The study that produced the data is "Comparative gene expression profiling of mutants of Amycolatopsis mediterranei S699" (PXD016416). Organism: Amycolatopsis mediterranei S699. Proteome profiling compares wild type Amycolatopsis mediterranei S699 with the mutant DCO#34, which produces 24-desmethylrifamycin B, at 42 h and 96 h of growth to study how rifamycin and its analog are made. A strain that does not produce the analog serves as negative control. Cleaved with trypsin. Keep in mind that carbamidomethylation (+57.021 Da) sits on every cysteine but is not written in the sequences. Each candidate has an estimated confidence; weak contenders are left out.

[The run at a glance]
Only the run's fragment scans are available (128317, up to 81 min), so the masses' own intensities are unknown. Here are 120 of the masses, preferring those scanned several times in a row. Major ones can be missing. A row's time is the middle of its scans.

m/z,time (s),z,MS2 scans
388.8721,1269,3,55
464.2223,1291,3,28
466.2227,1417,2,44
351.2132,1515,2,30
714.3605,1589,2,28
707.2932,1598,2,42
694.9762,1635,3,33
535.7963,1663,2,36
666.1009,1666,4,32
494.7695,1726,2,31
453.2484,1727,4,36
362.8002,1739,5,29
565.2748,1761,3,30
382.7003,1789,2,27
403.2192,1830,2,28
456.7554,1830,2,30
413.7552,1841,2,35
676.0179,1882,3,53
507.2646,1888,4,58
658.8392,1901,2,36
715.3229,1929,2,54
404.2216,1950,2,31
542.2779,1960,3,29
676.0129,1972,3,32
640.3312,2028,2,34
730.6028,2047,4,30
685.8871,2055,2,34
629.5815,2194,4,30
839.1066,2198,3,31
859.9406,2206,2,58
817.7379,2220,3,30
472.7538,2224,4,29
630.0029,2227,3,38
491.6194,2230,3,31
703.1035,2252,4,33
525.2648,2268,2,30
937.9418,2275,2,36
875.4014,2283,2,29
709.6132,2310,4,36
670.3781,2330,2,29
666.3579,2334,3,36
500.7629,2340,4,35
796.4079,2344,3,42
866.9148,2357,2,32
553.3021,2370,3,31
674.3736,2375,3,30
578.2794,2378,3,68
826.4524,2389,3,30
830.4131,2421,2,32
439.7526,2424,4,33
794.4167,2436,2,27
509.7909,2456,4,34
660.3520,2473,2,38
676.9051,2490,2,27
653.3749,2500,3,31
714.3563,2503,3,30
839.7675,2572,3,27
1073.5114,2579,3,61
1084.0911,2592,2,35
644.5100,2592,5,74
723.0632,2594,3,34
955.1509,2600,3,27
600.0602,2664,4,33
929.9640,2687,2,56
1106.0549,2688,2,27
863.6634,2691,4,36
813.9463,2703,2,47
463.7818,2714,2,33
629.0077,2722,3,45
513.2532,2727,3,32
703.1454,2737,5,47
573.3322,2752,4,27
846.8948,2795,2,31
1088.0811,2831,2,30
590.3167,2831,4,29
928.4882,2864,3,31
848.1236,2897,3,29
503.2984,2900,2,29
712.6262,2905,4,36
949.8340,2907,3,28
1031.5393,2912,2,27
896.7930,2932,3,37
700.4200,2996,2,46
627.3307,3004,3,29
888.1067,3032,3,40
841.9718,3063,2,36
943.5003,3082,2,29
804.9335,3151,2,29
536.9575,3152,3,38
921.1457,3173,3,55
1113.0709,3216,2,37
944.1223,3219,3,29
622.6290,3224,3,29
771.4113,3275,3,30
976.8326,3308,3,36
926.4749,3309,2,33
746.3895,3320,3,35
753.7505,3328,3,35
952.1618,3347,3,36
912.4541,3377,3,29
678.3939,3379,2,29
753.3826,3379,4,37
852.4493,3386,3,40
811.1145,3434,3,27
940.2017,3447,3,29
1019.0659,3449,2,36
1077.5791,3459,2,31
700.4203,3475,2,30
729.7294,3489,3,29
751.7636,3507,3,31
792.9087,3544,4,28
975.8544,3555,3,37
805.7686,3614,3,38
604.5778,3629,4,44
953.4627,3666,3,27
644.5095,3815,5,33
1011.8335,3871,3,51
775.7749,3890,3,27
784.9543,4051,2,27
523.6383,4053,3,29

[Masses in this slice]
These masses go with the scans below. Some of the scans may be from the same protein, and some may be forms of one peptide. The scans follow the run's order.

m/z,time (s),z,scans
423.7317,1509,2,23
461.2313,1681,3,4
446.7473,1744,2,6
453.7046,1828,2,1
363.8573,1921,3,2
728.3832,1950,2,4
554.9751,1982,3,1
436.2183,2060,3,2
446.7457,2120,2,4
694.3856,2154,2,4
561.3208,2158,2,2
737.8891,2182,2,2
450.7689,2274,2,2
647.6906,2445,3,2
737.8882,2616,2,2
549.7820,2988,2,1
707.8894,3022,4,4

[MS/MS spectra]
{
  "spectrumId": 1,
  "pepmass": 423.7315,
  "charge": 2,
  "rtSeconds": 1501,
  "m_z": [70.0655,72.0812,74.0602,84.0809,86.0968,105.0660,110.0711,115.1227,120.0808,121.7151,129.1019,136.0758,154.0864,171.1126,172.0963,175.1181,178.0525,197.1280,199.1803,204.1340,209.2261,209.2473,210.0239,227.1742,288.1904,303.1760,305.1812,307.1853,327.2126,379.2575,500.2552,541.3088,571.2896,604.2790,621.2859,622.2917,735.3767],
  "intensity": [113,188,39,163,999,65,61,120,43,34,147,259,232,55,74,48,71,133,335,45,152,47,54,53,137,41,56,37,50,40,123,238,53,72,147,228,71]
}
Peak identities: none
Proposed peptide: no confident match

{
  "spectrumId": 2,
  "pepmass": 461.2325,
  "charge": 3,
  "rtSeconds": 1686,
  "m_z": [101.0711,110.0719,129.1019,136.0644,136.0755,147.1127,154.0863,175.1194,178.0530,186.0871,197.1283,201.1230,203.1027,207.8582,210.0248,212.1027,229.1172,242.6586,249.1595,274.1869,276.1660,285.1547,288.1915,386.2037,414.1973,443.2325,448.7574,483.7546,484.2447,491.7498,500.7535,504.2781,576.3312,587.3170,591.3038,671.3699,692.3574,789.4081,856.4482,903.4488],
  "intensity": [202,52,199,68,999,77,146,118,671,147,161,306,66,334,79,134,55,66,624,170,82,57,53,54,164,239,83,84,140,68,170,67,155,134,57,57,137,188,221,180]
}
Peak identities: none
Proposed peptide: unknown

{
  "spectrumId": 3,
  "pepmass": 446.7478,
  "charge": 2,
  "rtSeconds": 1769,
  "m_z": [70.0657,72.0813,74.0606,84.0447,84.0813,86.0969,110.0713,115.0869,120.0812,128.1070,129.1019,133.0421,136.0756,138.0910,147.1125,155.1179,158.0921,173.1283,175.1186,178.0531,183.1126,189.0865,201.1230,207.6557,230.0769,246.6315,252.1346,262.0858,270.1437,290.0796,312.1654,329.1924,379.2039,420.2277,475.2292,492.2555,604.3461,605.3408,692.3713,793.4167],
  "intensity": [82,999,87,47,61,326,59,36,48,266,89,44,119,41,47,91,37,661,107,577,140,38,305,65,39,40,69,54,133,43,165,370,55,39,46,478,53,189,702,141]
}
Peak identities: imm V 72.0813; y6 692.3713; a2 173.1283; y4 492.2555; y3 329.1924; imm L/I 86.0969; b2 201.1230; y5 605.3408; y3-NH3 312.1654; y7 793.4167; b2-H2O 183.1126; b3-H2O 270.1437; imm Y 136.0756; y1 175.1186; imm T 74.0606; imm P 70.0657; y4-NH3 475.2292; y4++ 246.6315; TS internal 189.0865; y1-NH3 158.0921
Proposed peptide: VTSIYPGR
Confidence: confident
From: Short chain dehydrogenase (RAM_47570, A0A9R0UEA1)

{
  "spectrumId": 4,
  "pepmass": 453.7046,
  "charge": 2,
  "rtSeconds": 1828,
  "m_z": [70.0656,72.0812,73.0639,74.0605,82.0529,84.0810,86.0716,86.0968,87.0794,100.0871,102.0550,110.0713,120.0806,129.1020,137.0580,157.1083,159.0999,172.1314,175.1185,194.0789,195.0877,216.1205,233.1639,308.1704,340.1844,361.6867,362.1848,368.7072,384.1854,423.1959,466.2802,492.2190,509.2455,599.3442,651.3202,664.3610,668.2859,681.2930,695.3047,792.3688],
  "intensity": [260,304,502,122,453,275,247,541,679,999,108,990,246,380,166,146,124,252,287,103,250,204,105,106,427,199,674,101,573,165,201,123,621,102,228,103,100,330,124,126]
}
Peak identities: none
Proposed peptide: no peptide assigned

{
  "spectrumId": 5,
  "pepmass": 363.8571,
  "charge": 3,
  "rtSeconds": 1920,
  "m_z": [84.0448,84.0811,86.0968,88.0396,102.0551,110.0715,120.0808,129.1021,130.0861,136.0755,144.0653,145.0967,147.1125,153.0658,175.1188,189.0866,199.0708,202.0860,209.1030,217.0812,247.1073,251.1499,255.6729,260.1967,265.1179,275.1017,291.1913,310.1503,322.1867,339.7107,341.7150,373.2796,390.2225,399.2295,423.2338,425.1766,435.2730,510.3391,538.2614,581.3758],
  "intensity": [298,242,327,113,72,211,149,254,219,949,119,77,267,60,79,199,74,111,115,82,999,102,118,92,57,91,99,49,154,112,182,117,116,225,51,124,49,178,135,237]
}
Peak identities: imm Y 136.0755; imm L/I 86.0968; imm E-H2O 84.0448; y1 147.1125; y1-H2O 129.1021; imm K-NH3 84.0811; y5 581.3758; y7++ 399.2295; y1-NH3 130.0861; imm H 110.0715; DT-CO internal 189.0866; y6++ 341.7150; y4 510.3391; AHL internal 322.1867; DTAH internal 425.1766; y4++ 255.6729; y3 373.2796; y7-H2O++ 390.2225; AH internal 209.1030; imm D 88.0396; HL internal 251.1499; y5++ 291.1913; y2 260.1967; b2-H2O 275.1017; DT internal 217.0812; DT-H2O internal 199.0708; a1 102.0551; a2 265.1179; TAHL internal 423.2338; TAH internal 310.1503; AHLL internal 435.2730
Proposed peptide: EYDTAHLLK
Confidence: confident
From: Short chain dehydrogenase (RAM_47570, A0A9R0UEA1)

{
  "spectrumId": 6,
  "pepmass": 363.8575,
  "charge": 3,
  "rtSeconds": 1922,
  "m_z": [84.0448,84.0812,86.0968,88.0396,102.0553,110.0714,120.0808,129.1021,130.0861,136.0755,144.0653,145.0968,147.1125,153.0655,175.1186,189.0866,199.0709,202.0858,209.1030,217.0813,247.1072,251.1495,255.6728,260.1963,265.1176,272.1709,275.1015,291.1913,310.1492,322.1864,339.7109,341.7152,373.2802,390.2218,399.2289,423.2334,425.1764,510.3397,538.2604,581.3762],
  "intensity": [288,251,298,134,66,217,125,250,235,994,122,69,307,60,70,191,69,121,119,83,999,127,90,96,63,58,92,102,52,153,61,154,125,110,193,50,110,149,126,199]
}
The same precursor as scan 5 and at about the same time. Recurring here: scan 5's y2, y3, y4, y4++, y5, y5++, y6++ and y7++.
Peak identities: imm Y 136.0755; y1 147.1125; imm L/I 86.0968; imm E-H2O 84.0448; imm K-NH3 84.0812; y1-H2O 129.1021; y1-NH3 130.0861; imm H 110.0714; y5 581.3762; y7++ 399.2289; DT-CO internal 189.0866; y6++ 341.7152; AHL internal 322.1864; y4 510.3397; imm D 88.0396; HL internal 251.1495; y3 373.2802; AH internal 209.1030; DTAH internal 425.1764; y7-H2O++ 390.2218; y5++ 291.1913; y2 260.1963; b2-H2O 275.1015; y4++ 255.6728; DT internal 217.0813; DT-H2O internal 199.0709; a1 102.0553; a2 265.1176; TAH internal 310.1492; TAHL internal 423.2334
Proposed peptide: EYDTAHLLK
Confidence: confident
From: Short chain dehydrogenase (RAM_47570, A0A9R0UEA1)

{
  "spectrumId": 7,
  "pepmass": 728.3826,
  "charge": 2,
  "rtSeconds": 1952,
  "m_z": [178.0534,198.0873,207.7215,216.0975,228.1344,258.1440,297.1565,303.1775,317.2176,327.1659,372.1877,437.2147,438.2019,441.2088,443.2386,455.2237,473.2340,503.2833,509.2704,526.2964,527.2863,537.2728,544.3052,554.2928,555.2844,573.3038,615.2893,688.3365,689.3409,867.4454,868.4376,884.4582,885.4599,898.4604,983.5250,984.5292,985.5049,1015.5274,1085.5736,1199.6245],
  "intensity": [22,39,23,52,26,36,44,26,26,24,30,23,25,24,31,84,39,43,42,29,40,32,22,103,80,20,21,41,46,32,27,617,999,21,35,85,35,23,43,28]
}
Peak identities: y9 884.4582; b6-H2O 554.2928; b5-H2O 455.2237; y7 688.3365; b5 473.2340; b3 258.1440; y10 983.5250; b4 372.1877; y3 303.1775
Proposed peptide: SGINTVPVGQAEAGR
Confidence: fairly confident
From: Amino acid ABC transporter permease (RAM_12010, A0A9R0NUG6)

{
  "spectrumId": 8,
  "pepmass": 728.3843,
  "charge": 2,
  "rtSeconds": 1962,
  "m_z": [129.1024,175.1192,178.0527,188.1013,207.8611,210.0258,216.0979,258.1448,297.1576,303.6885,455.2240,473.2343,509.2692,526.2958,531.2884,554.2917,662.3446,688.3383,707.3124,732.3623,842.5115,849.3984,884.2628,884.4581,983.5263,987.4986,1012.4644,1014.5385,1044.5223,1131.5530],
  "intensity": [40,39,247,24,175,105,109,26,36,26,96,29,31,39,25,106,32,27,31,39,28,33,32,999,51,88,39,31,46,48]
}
The same precursor as scan 7 and at about the same time. Shared peaks include scan 7's b3, b5, y7, y9 and y10.
Peak identities: y9 884.4581; NT internal 216.0979; b6-H2O 554.2917; b5-H2O 455.2240; y10 983.5263; y1 175.1192; b5 473.2343; y7 688.3383; b3 258.1448; NT-CO internal 188.1013
Proposed peptide: SGINTVPVGQAEAGR
Confidence: fairly confident
From: Amino acid ABC transporter permease (RAM_12010, A0A9R0NUG6)

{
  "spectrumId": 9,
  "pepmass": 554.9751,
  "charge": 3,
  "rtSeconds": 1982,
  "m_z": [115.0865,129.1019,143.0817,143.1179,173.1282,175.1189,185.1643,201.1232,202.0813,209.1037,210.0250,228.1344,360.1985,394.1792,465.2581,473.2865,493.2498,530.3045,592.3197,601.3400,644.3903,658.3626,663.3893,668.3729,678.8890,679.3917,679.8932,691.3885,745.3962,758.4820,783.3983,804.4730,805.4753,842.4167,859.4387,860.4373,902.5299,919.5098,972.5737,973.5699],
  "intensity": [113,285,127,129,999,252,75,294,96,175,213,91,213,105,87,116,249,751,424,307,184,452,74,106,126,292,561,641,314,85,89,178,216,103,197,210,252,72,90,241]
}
Peak identities: y5 530.3045; b8 691.3885; y7 658.3626; b7 592.3197; y8 745.3962; y6 601.3400; y1 175.1189; b6 493.2498; y3 360.1985; y9 isotope 860.4373; y9 859.4387; b9 804.4730; b2 143.0817; y4 473.2865; a2 115.0865; b5 394.1792; y9-NH3 842.4167; NS internal 202.0813; IN internal 228.1344; a6 465.2581; a8 663.3893
Proposed peptide: AAGGHVVVINSGAGLNAR
Confidence: confident
From: Short chain dehydrogenase (RAM_47570, A0A9R0UEA1)

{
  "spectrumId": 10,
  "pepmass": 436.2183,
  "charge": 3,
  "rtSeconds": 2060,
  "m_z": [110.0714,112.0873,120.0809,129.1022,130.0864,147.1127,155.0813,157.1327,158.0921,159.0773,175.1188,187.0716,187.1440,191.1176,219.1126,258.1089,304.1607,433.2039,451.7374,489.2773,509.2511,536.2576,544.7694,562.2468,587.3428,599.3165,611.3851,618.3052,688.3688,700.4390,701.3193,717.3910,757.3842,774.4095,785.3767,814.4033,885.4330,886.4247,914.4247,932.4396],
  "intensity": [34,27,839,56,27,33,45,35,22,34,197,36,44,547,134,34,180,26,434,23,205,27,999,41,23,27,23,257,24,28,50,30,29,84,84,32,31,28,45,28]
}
Peak identities: y9++ 544.7694; imm F 120.0809; a2 191.1176; y7++ 451.7374; y10++ 618.3052; y8++ 509.2511; y1 175.1188; y2 304.1607; b2 219.1126; y5-NH3 701.3193; y4 562.2468; AD internal 187.0716; ADA internal 258.1089; AD-CO internal 159.0773; y6-NH3 814.4033; y9-NH3++ 536.2576; imm R-NH3 112.0873; y3 433.2039; y1-NH3 158.0921
Proposed peptide: AFADALREEER
Confidence: confident
From: Short chain dehydrogenase (RAM_47570, A0A9R0UEA1)

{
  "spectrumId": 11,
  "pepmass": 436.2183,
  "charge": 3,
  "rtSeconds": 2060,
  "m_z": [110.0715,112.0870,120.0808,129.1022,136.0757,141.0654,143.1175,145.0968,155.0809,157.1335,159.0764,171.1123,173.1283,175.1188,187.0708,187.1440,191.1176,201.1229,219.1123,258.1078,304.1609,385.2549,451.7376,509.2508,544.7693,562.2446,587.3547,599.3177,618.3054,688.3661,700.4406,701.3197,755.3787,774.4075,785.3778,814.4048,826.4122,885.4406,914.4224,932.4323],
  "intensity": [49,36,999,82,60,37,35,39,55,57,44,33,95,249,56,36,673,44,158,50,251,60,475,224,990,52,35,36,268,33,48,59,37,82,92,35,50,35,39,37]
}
The same precursor as scan 10 and at about the same time. Shared peaks include that scan's b2, y1, y2, y4, y7++, y8++, y9++ and y10++.
Peak identities: imm F 120.0808; y9++ 544.7693; a2 191.1176; y7++ 451.7376; y10++ 618.3054; y2 304.1609; y1 175.1188; y8++ 509.2508; b2 219.1123; y5-NH3 701.3197; AD internal 187.0708; y4 562.2446; ADA internal 258.1078; AD-CO internal 159.0764; imm R-NH3 112.0870; y7-NH3 885.4406; y6-NH3 814.4048
Proposed peptide: AFADALREEER
Confidence: confident
From: Short chain dehydrogenase (RAM_47570, A0A9R0UEA1)

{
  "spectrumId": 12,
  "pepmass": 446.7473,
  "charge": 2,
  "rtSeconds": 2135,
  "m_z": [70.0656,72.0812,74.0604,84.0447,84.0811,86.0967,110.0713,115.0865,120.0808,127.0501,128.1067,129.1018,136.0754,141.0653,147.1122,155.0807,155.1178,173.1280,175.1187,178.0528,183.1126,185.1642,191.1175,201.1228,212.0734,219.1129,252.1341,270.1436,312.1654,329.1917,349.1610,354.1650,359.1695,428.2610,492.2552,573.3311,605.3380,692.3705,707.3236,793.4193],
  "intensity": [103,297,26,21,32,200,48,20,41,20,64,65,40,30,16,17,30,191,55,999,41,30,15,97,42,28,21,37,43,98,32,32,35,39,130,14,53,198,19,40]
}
Same precursor as scan 3, but 6 min later. Recurring here: scan 3's b2, y1, y3, y4, y5, y6 and y7.
Peak identities: imm V 72.0812; imm L/I 86.0967; y6 692.3705; a2 173.1280; y4 492.2552; imm P 70.0656; y3 329.1917; b2 201.1228; y1 175.1187; y5 605.3380; y3-NH3 312.1654; b2-H2O 183.1126; y7 793.4193; imm Y 136.0754; b3-H2O 270.1436; imm T 74.0604; PG internal 155.0807
Proposed peptide: VTSIYPGR
Confidence: confident
From: Short chain dehydrogenase (RAM_47570, A0A9R0UEA1)

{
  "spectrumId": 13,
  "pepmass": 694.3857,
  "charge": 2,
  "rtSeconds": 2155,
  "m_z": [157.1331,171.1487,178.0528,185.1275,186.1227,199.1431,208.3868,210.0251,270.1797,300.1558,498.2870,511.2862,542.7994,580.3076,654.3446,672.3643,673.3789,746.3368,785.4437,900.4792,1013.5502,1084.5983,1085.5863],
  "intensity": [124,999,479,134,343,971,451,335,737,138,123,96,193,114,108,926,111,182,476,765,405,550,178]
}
Peak identities: none
Proposed peptide: no peptide assigned

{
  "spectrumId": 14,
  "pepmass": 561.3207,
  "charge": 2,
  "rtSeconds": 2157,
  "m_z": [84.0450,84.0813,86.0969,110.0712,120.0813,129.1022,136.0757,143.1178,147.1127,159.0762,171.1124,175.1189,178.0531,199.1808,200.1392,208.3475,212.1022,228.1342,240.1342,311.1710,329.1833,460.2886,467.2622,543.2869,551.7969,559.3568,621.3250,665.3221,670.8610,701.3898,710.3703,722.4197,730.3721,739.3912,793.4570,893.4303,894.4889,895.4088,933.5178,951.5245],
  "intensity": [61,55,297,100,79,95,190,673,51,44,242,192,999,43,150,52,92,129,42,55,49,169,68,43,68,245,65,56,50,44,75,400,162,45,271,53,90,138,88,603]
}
Peak identities: a2 143.1178; y9 951.5245; y6 722.4197; imm L/I 86.0969; y7 793.4570; y5 559.3568; b2 171.1124; y1 175.1189; imm Y 136.0757; y4 460.2886; a3 200.1392; b3 228.1342; y9-H2O 933.5178; y9-H2O++ 467.2622; b4-H2O 311.1710; b4 329.1833; GT internal 159.0762
Proposed peptide: AVGTAYVTIAR
Confidence: confident
From: Amino acid ABC transporter permease (RAM_12010, A0A9R0NUG6)

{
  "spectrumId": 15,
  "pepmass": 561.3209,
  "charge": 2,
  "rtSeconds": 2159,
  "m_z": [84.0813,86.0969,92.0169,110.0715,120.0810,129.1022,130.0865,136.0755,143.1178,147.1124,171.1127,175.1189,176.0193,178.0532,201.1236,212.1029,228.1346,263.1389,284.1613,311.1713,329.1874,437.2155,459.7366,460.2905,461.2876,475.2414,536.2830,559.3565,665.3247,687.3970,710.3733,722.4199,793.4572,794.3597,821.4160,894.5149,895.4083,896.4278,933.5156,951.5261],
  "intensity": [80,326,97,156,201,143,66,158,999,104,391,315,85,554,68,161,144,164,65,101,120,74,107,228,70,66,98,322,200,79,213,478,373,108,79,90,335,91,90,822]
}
Same precursor as scan 14 and at about the same time. Shared peaks include that scan's b2, b3, y1, y4, y5, y6, y7 and y9.
Peak identities: a2 143.1178; y9 951.5261; y6 722.4199; b2 171.1127; y7 793.4572; imm L/I 86.0969; y5 559.3565; y1 175.1189; y4 460.2905; YV internal 263.1389; imm Y 136.0755; b3 228.1346; b4-H2O 311.1713; y9-H2O 933.5156; VT internal 201.1236
Proposed peptide: AVGTAYVTIAR
Confidence: confident
From: Amino acid ABC transporter permease (RAM_12010, A0A9R0NUG6)

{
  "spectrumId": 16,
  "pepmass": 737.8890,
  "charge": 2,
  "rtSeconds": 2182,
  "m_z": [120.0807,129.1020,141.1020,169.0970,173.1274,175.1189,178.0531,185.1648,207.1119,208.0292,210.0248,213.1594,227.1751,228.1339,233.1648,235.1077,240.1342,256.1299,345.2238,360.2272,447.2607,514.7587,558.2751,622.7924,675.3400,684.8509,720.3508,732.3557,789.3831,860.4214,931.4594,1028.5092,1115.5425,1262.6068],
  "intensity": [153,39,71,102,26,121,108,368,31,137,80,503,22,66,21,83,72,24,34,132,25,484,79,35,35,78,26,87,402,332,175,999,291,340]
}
Peak identities: y11 1028.5092; b2 213.1594; y11++ 514.7587; y8 789.3831; a2 185.1648; y13 1262.6068; y9 860.4214; y12 1115.5425; y10 931.4594; imm F 120.0807; b3 360.2272; y1 175.1189; PA internal 169.0970; y7 732.3557; FS internal 235.1077; y12++ 558.2751; PAA internal 240.1342; PA-CO internal 141.1020; y6 675.3400; y3 345.2238; FS-CO internal 207.1119; b4 447.2607; SPA internal 256.1299
Proposed peptide: IVFSPAAGGSNEAVR
Confidence: confident
From: O-phosphoserine sulfhydrylase (RAM_39620, A0A9R0UCZ9)

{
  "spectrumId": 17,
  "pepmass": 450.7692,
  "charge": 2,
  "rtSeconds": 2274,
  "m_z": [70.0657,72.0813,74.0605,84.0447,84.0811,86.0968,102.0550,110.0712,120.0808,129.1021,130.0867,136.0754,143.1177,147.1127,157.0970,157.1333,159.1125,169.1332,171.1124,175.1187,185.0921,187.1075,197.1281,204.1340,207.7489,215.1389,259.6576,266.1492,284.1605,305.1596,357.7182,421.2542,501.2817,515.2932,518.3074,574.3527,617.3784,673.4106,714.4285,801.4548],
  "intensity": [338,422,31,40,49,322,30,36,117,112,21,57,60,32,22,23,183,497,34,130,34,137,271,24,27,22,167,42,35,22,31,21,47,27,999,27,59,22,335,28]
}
Peak identities: y4 518.3074; PV-CO internal 169.1332; imm V 72.0813; imm P 70.0657; y6 714.4285; PV internal 197.1281; a2 159.1125; y4++ 259.6576; b2 187.1075; y1 175.1187; imm F 120.0808; y5 617.3784; y4-NH3 501.2817; b3-H2O 266.1492; b3 284.1605; SP internal 185.0921; y6++ 357.7182; y7 801.4548; SP-CO internal 157.0970; y2-NH3 305.1596; y3 421.2542
Proposed peptide: VSPVPVFR
Confidence: confident
From: Amino acid ABC transporter permease (RAM_12010, A0A9R0NUG6)

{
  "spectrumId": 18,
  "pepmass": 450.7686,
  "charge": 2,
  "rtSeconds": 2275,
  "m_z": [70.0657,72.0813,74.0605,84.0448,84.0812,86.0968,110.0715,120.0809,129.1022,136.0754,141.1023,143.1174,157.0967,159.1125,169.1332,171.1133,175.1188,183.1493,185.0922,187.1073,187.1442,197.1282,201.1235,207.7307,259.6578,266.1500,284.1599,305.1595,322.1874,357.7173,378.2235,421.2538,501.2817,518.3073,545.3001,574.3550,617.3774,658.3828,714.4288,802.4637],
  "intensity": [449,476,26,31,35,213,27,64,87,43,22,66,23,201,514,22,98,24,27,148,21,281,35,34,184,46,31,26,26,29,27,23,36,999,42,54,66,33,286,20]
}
The same precursor as scan 17 and at about the same time. The peaks in common include that scan's b3, y1, y3, y4, y4++, y5, y6 and y6++.
Peak identities: y4 518.3073; PV-CO internal 169.1332; imm V 72.0813; imm P 70.0657; y6 714.4288; PV internal 197.1282; a2 159.1125; y4++ 259.6578; b2 187.1073; y1 175.1188; y5 617.3774; imm F 120.0809; b3-H2O 266.1500; y4-NH3 501.2817; b3 284.1599; y6++ 357.7173; SP internal 185.0922; y2 322.1874; y2-NH3 305.1595; SP-CO internal 157.0967; y3 421.2538
Proposed peptide: VSPVPVFR
Confidence: confident
From: Amino acid ABC transporter permease (RAM_12010, A0A9R0NUG6)

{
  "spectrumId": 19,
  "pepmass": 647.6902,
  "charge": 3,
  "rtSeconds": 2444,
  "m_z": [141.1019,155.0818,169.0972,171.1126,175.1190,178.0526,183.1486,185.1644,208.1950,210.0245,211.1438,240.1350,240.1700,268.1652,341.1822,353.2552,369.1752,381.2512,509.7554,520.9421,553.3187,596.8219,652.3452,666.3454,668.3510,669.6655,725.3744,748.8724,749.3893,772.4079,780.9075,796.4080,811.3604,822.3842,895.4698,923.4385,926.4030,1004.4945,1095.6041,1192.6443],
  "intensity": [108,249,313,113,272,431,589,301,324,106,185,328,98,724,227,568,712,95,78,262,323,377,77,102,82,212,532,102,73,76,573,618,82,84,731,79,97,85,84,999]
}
Peak identities: y12 1192.6443; y9 895.4698; b3 268.1652; PAAE internal 369.1752; y8 796.4080; PL-CO internal 183.1486; y16++ 780.9075; a4 353.2552; y7 725.3744; y12++ 596.8219; PAA internal 240.1350; y5 553.3187; PA internal 169.0972; y1 175.1190; GP internal 155.0818; PL internal 211.1438; b2 171.1126; PA-CO internal 141.1019; a3 240.1700; b4 381.2512; y11 1095.6041; y6 668.3510; y13-H2O++ 652.3452; y16-NH3++ 772.4079
Proposed peptide: LGPLPAAEPTVVAGDAHAVR
Confidence: confident
From: NHL repeat-containing protein (RAM_47200, A0A9R0P9W8)

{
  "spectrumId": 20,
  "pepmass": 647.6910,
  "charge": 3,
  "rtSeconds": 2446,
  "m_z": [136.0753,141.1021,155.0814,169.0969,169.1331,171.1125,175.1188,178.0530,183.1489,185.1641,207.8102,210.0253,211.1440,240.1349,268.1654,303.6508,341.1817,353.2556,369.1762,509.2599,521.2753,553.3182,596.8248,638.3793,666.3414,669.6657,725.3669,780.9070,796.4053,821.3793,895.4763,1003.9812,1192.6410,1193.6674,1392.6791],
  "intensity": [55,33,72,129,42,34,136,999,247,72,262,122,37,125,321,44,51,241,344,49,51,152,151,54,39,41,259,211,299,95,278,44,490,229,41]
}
The same precursor as scan 19 and at about the same time. Recurring here: that scan's y1, y5, y7, y8, y9, y12, y12++ and y16++.
Peak identities: y12 1192.6410; PAAE internal 369.1762; b3 268.1654; y8 796.4053; y9 895.4763; y7 725.3669; y16++ 780.9070; y5 553.3182; y12++ 596.8248; y1 175.1188; PAA internal 240.1349; b2 171.1125
Proposed peptide: LGPLPAAEPTVVAGDAHAVR
Confidence: fairly confident
From: NHL repeat-containing protein (RAM_47200, A0A9R0P9W8)

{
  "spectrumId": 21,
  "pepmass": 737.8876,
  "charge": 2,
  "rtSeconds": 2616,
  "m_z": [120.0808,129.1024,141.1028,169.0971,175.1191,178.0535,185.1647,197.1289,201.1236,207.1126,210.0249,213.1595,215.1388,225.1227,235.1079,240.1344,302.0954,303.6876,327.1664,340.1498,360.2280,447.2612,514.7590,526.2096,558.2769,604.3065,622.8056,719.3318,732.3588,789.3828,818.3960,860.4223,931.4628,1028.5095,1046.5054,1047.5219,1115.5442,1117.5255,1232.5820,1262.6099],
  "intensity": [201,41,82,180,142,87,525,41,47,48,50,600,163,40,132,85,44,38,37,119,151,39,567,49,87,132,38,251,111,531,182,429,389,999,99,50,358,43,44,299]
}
The same precursor as scan 16, but 7 min later. The peaks in common include that scan's y8, y9, y10, y11, y11++, y12, y12++ and y13.
Peak identities: y11 1028.5095; b2 213.1595; y11++ 514.7590; y8 789.3828; a2 185.1647; y9 860.4223; y10 931.4628; y12 1115.5442; y13 1262.6099; imm F 120.0808; PA internal 169.0971; b3 360.2280; y1 175.1191; FS internal 235.1079; y7 732.3588; y12++ 558.2769; PAA internal 240.1344; PA-CO internal 141.1028; FS-CO internal 207.1126; b4 447.2612; y13-H2O++ 622.8056; SPAA internal 327.1664
Proposed peptide: IVFSPAAGGSNEAVR
Confidence: confident
From: O-phosphoserine sulfhydrylase (RAM_39620, A0A9R0UCZ9)

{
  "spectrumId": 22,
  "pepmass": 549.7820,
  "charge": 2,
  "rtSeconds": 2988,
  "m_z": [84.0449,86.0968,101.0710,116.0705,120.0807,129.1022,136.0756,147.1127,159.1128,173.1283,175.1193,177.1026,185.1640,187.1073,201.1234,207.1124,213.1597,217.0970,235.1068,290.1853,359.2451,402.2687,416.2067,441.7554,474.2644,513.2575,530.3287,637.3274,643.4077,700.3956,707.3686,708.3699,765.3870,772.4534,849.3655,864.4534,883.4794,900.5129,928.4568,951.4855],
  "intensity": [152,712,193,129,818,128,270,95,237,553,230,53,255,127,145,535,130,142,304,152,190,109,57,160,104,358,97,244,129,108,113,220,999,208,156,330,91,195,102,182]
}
Peak identities: y7 765.3870; imm F 120.0807; imm L/I 86.0968; a2 207.1124; y8 864.4534; b2 235.1068; imm Y 136.0756; y5 637.3274; SV-CO internal 159.1128; y1 175.1193; y6 708.3699; y9 951.4855; b2-H2O 217.0970; SV internal 187.1073; y4 474.2644
Proposed peptide: FSVGAYDALR
Confidence: confident
From: O-phosphoserine sulfhydrylase (RAM_39620, A0A9R0UCZ9)

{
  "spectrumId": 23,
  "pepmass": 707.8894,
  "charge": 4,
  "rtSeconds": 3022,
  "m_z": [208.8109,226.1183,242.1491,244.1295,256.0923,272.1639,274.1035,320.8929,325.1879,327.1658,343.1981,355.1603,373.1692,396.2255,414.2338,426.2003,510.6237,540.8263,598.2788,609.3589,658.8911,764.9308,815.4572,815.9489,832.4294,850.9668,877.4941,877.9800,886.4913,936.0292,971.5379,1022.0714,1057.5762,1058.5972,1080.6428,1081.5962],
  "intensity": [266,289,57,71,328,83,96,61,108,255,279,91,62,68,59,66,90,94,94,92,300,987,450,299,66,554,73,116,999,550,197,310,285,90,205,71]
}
Peak identities: y16++ 886.4913; y13++ 764.9308; y15++ 850.9668; y17++ 936.0292; y14++ 815.4572; b3-H2O 256.0923; y19++ 1022.0714; y11++ 658.8911; ATA-H2O internal 226.1183; y20++ 1057.5762; VATA internal 343.1981; y9 1080.6428; y18++ 971.5379; y16-NH3++ 877.9800; b3 274.1035; y9++ 540.8263; b7-H2O 598.2788; y10++ 609.3589; b4-H2O 355.1603; y16-H2O++ 877.4941; ATA internal 244.1295; b5-H2O 426.2003; b4 373.1692; AVA internal 242.1491
Proposed peptide: ADSVATAVATAVAATPDVHPTEVILRPR
Confidence: fairly confident
From: Short chain dehydrogenase (RAM_47570, A0A9R0UEA1)

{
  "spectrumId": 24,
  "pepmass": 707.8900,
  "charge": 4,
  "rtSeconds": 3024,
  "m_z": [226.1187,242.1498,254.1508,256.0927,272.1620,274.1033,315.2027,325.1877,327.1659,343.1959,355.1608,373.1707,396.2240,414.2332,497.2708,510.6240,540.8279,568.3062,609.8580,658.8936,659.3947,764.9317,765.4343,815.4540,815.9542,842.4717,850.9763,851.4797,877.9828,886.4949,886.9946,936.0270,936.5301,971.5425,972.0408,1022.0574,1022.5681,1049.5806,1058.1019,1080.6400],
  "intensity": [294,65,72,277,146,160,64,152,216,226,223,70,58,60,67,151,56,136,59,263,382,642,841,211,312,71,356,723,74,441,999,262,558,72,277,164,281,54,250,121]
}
Same precursor as scan 23 and at about the same time. Shared peaks include that scan's y11++, y13++, y14++, y15++, y16++, y17++, y18++ and y19++.
Peak identities: y13++ isotope 765.4343; y15++ isotope 851.4797; y13++ 764.9317; y17++ isotope 936.5301; y16++ 886.4949; y11++ isotope 659.3947; y15++ 850.9763; y14++ isotope 815.9542; y19++ isotope 1022.5681; b3-H2O 256.0927; y11++ 658.8936; y17++ 936.0270; VATA internal 343.1959; b4-H2O 355.1608; y14++ 815.4540; y19++ 1022.0574; b3 274.1033; VAT internal 272.1620; y9 1080.6400; y16-NH3++ 877.9828; VAT-H2O internal 254.1508; y18++ 971.5425; y15-NH3++ 842.4717; b4 373.1707; AVA internal 242.1498; y9++ 540.8279
Proposed peptide: ADSVATAVATAVAATPDVHPTEVILRPR
Confidence: fairly confident
From: Short chain dehydrogenase (RAM_47570, A0A9R0UEA1)

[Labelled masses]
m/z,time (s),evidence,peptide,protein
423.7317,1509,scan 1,unassigned,-
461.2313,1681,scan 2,unassigned,-
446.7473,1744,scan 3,VTSIYPGR,Short chain dehydrogenase (A0A9R0UEA1)
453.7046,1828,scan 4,unassigned,-
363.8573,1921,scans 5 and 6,EYDTAHLLK,Short chain dehydrogenase (A0A9R0UEA1)
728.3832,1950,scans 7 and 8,SGINTVPVGQAEAGR,Amino acid ABC transporter permease (A0A9R0NUG6)
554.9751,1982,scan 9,AAGGHVVVINSGAGLNAR,Short chain dehydrogenase (A0A9R0UEA1)
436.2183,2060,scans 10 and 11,AFADALREEER,Short chain dehydrogenase (A0A9R0UEA1)
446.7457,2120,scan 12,VTSIYPGR,Short chain dehydrogenase (A0A9R0UEA1)
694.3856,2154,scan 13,unassigned,-
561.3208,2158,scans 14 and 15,AVGTAYVTIAR,Amino acid ABC transporter permease (A0A9R0NUG6)
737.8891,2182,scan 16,IVFSPAAGGSNEAVR,O-phosphoserine sulfhydrylase (A0A9R0UCZ9)
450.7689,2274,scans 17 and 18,VSPVPVFR,Amino acid ABC transporter permease (A0A9R0NUG6)
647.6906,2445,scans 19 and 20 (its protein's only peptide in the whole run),LGPLPAAEPTVVAGDAHAVR,NHL repeat-containing protein (A0A9R0P9W8) (rests on one peptide)
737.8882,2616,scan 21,IVFSPAAGGSNEAVR,O-phosphoserine sulfhydrylase (A0A9R0UCZ9)
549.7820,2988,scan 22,FSVGAYDALR,O-phosphoserine sulfhydrylase (A0A9R0UCZ9)
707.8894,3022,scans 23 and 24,ADSVATAVATAVAATPDVHPTEVILRPR,Short chain dehydrogenase (A0A9R0UEA1)

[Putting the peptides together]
- Scans 3, 5, 6, 9, 10, 11, 12, 23 and 24: 5 peptides of Short chain dehydrogenase (RAM_47570, A0A9R0UEA1). These scans cover residues 120-137, 152-162, 166-173 and 189-225 of its 225 residues.
- Scans 7, 8, 14, 15, 17 and 18: 3 peptides of Amino acid ABC transporter permease (RAM_12010, A0A9R0NUG6). These scans cover residues 41-59 and 106-120 of its 215 residues.
- Scans 16, 21 and 22: 2 peptides of O-phosphoserine sulfhydrylase (RAM_39620, A0A9R0UCZ9). These scans cover residues 113-127 and 233-242 of its 316 residues.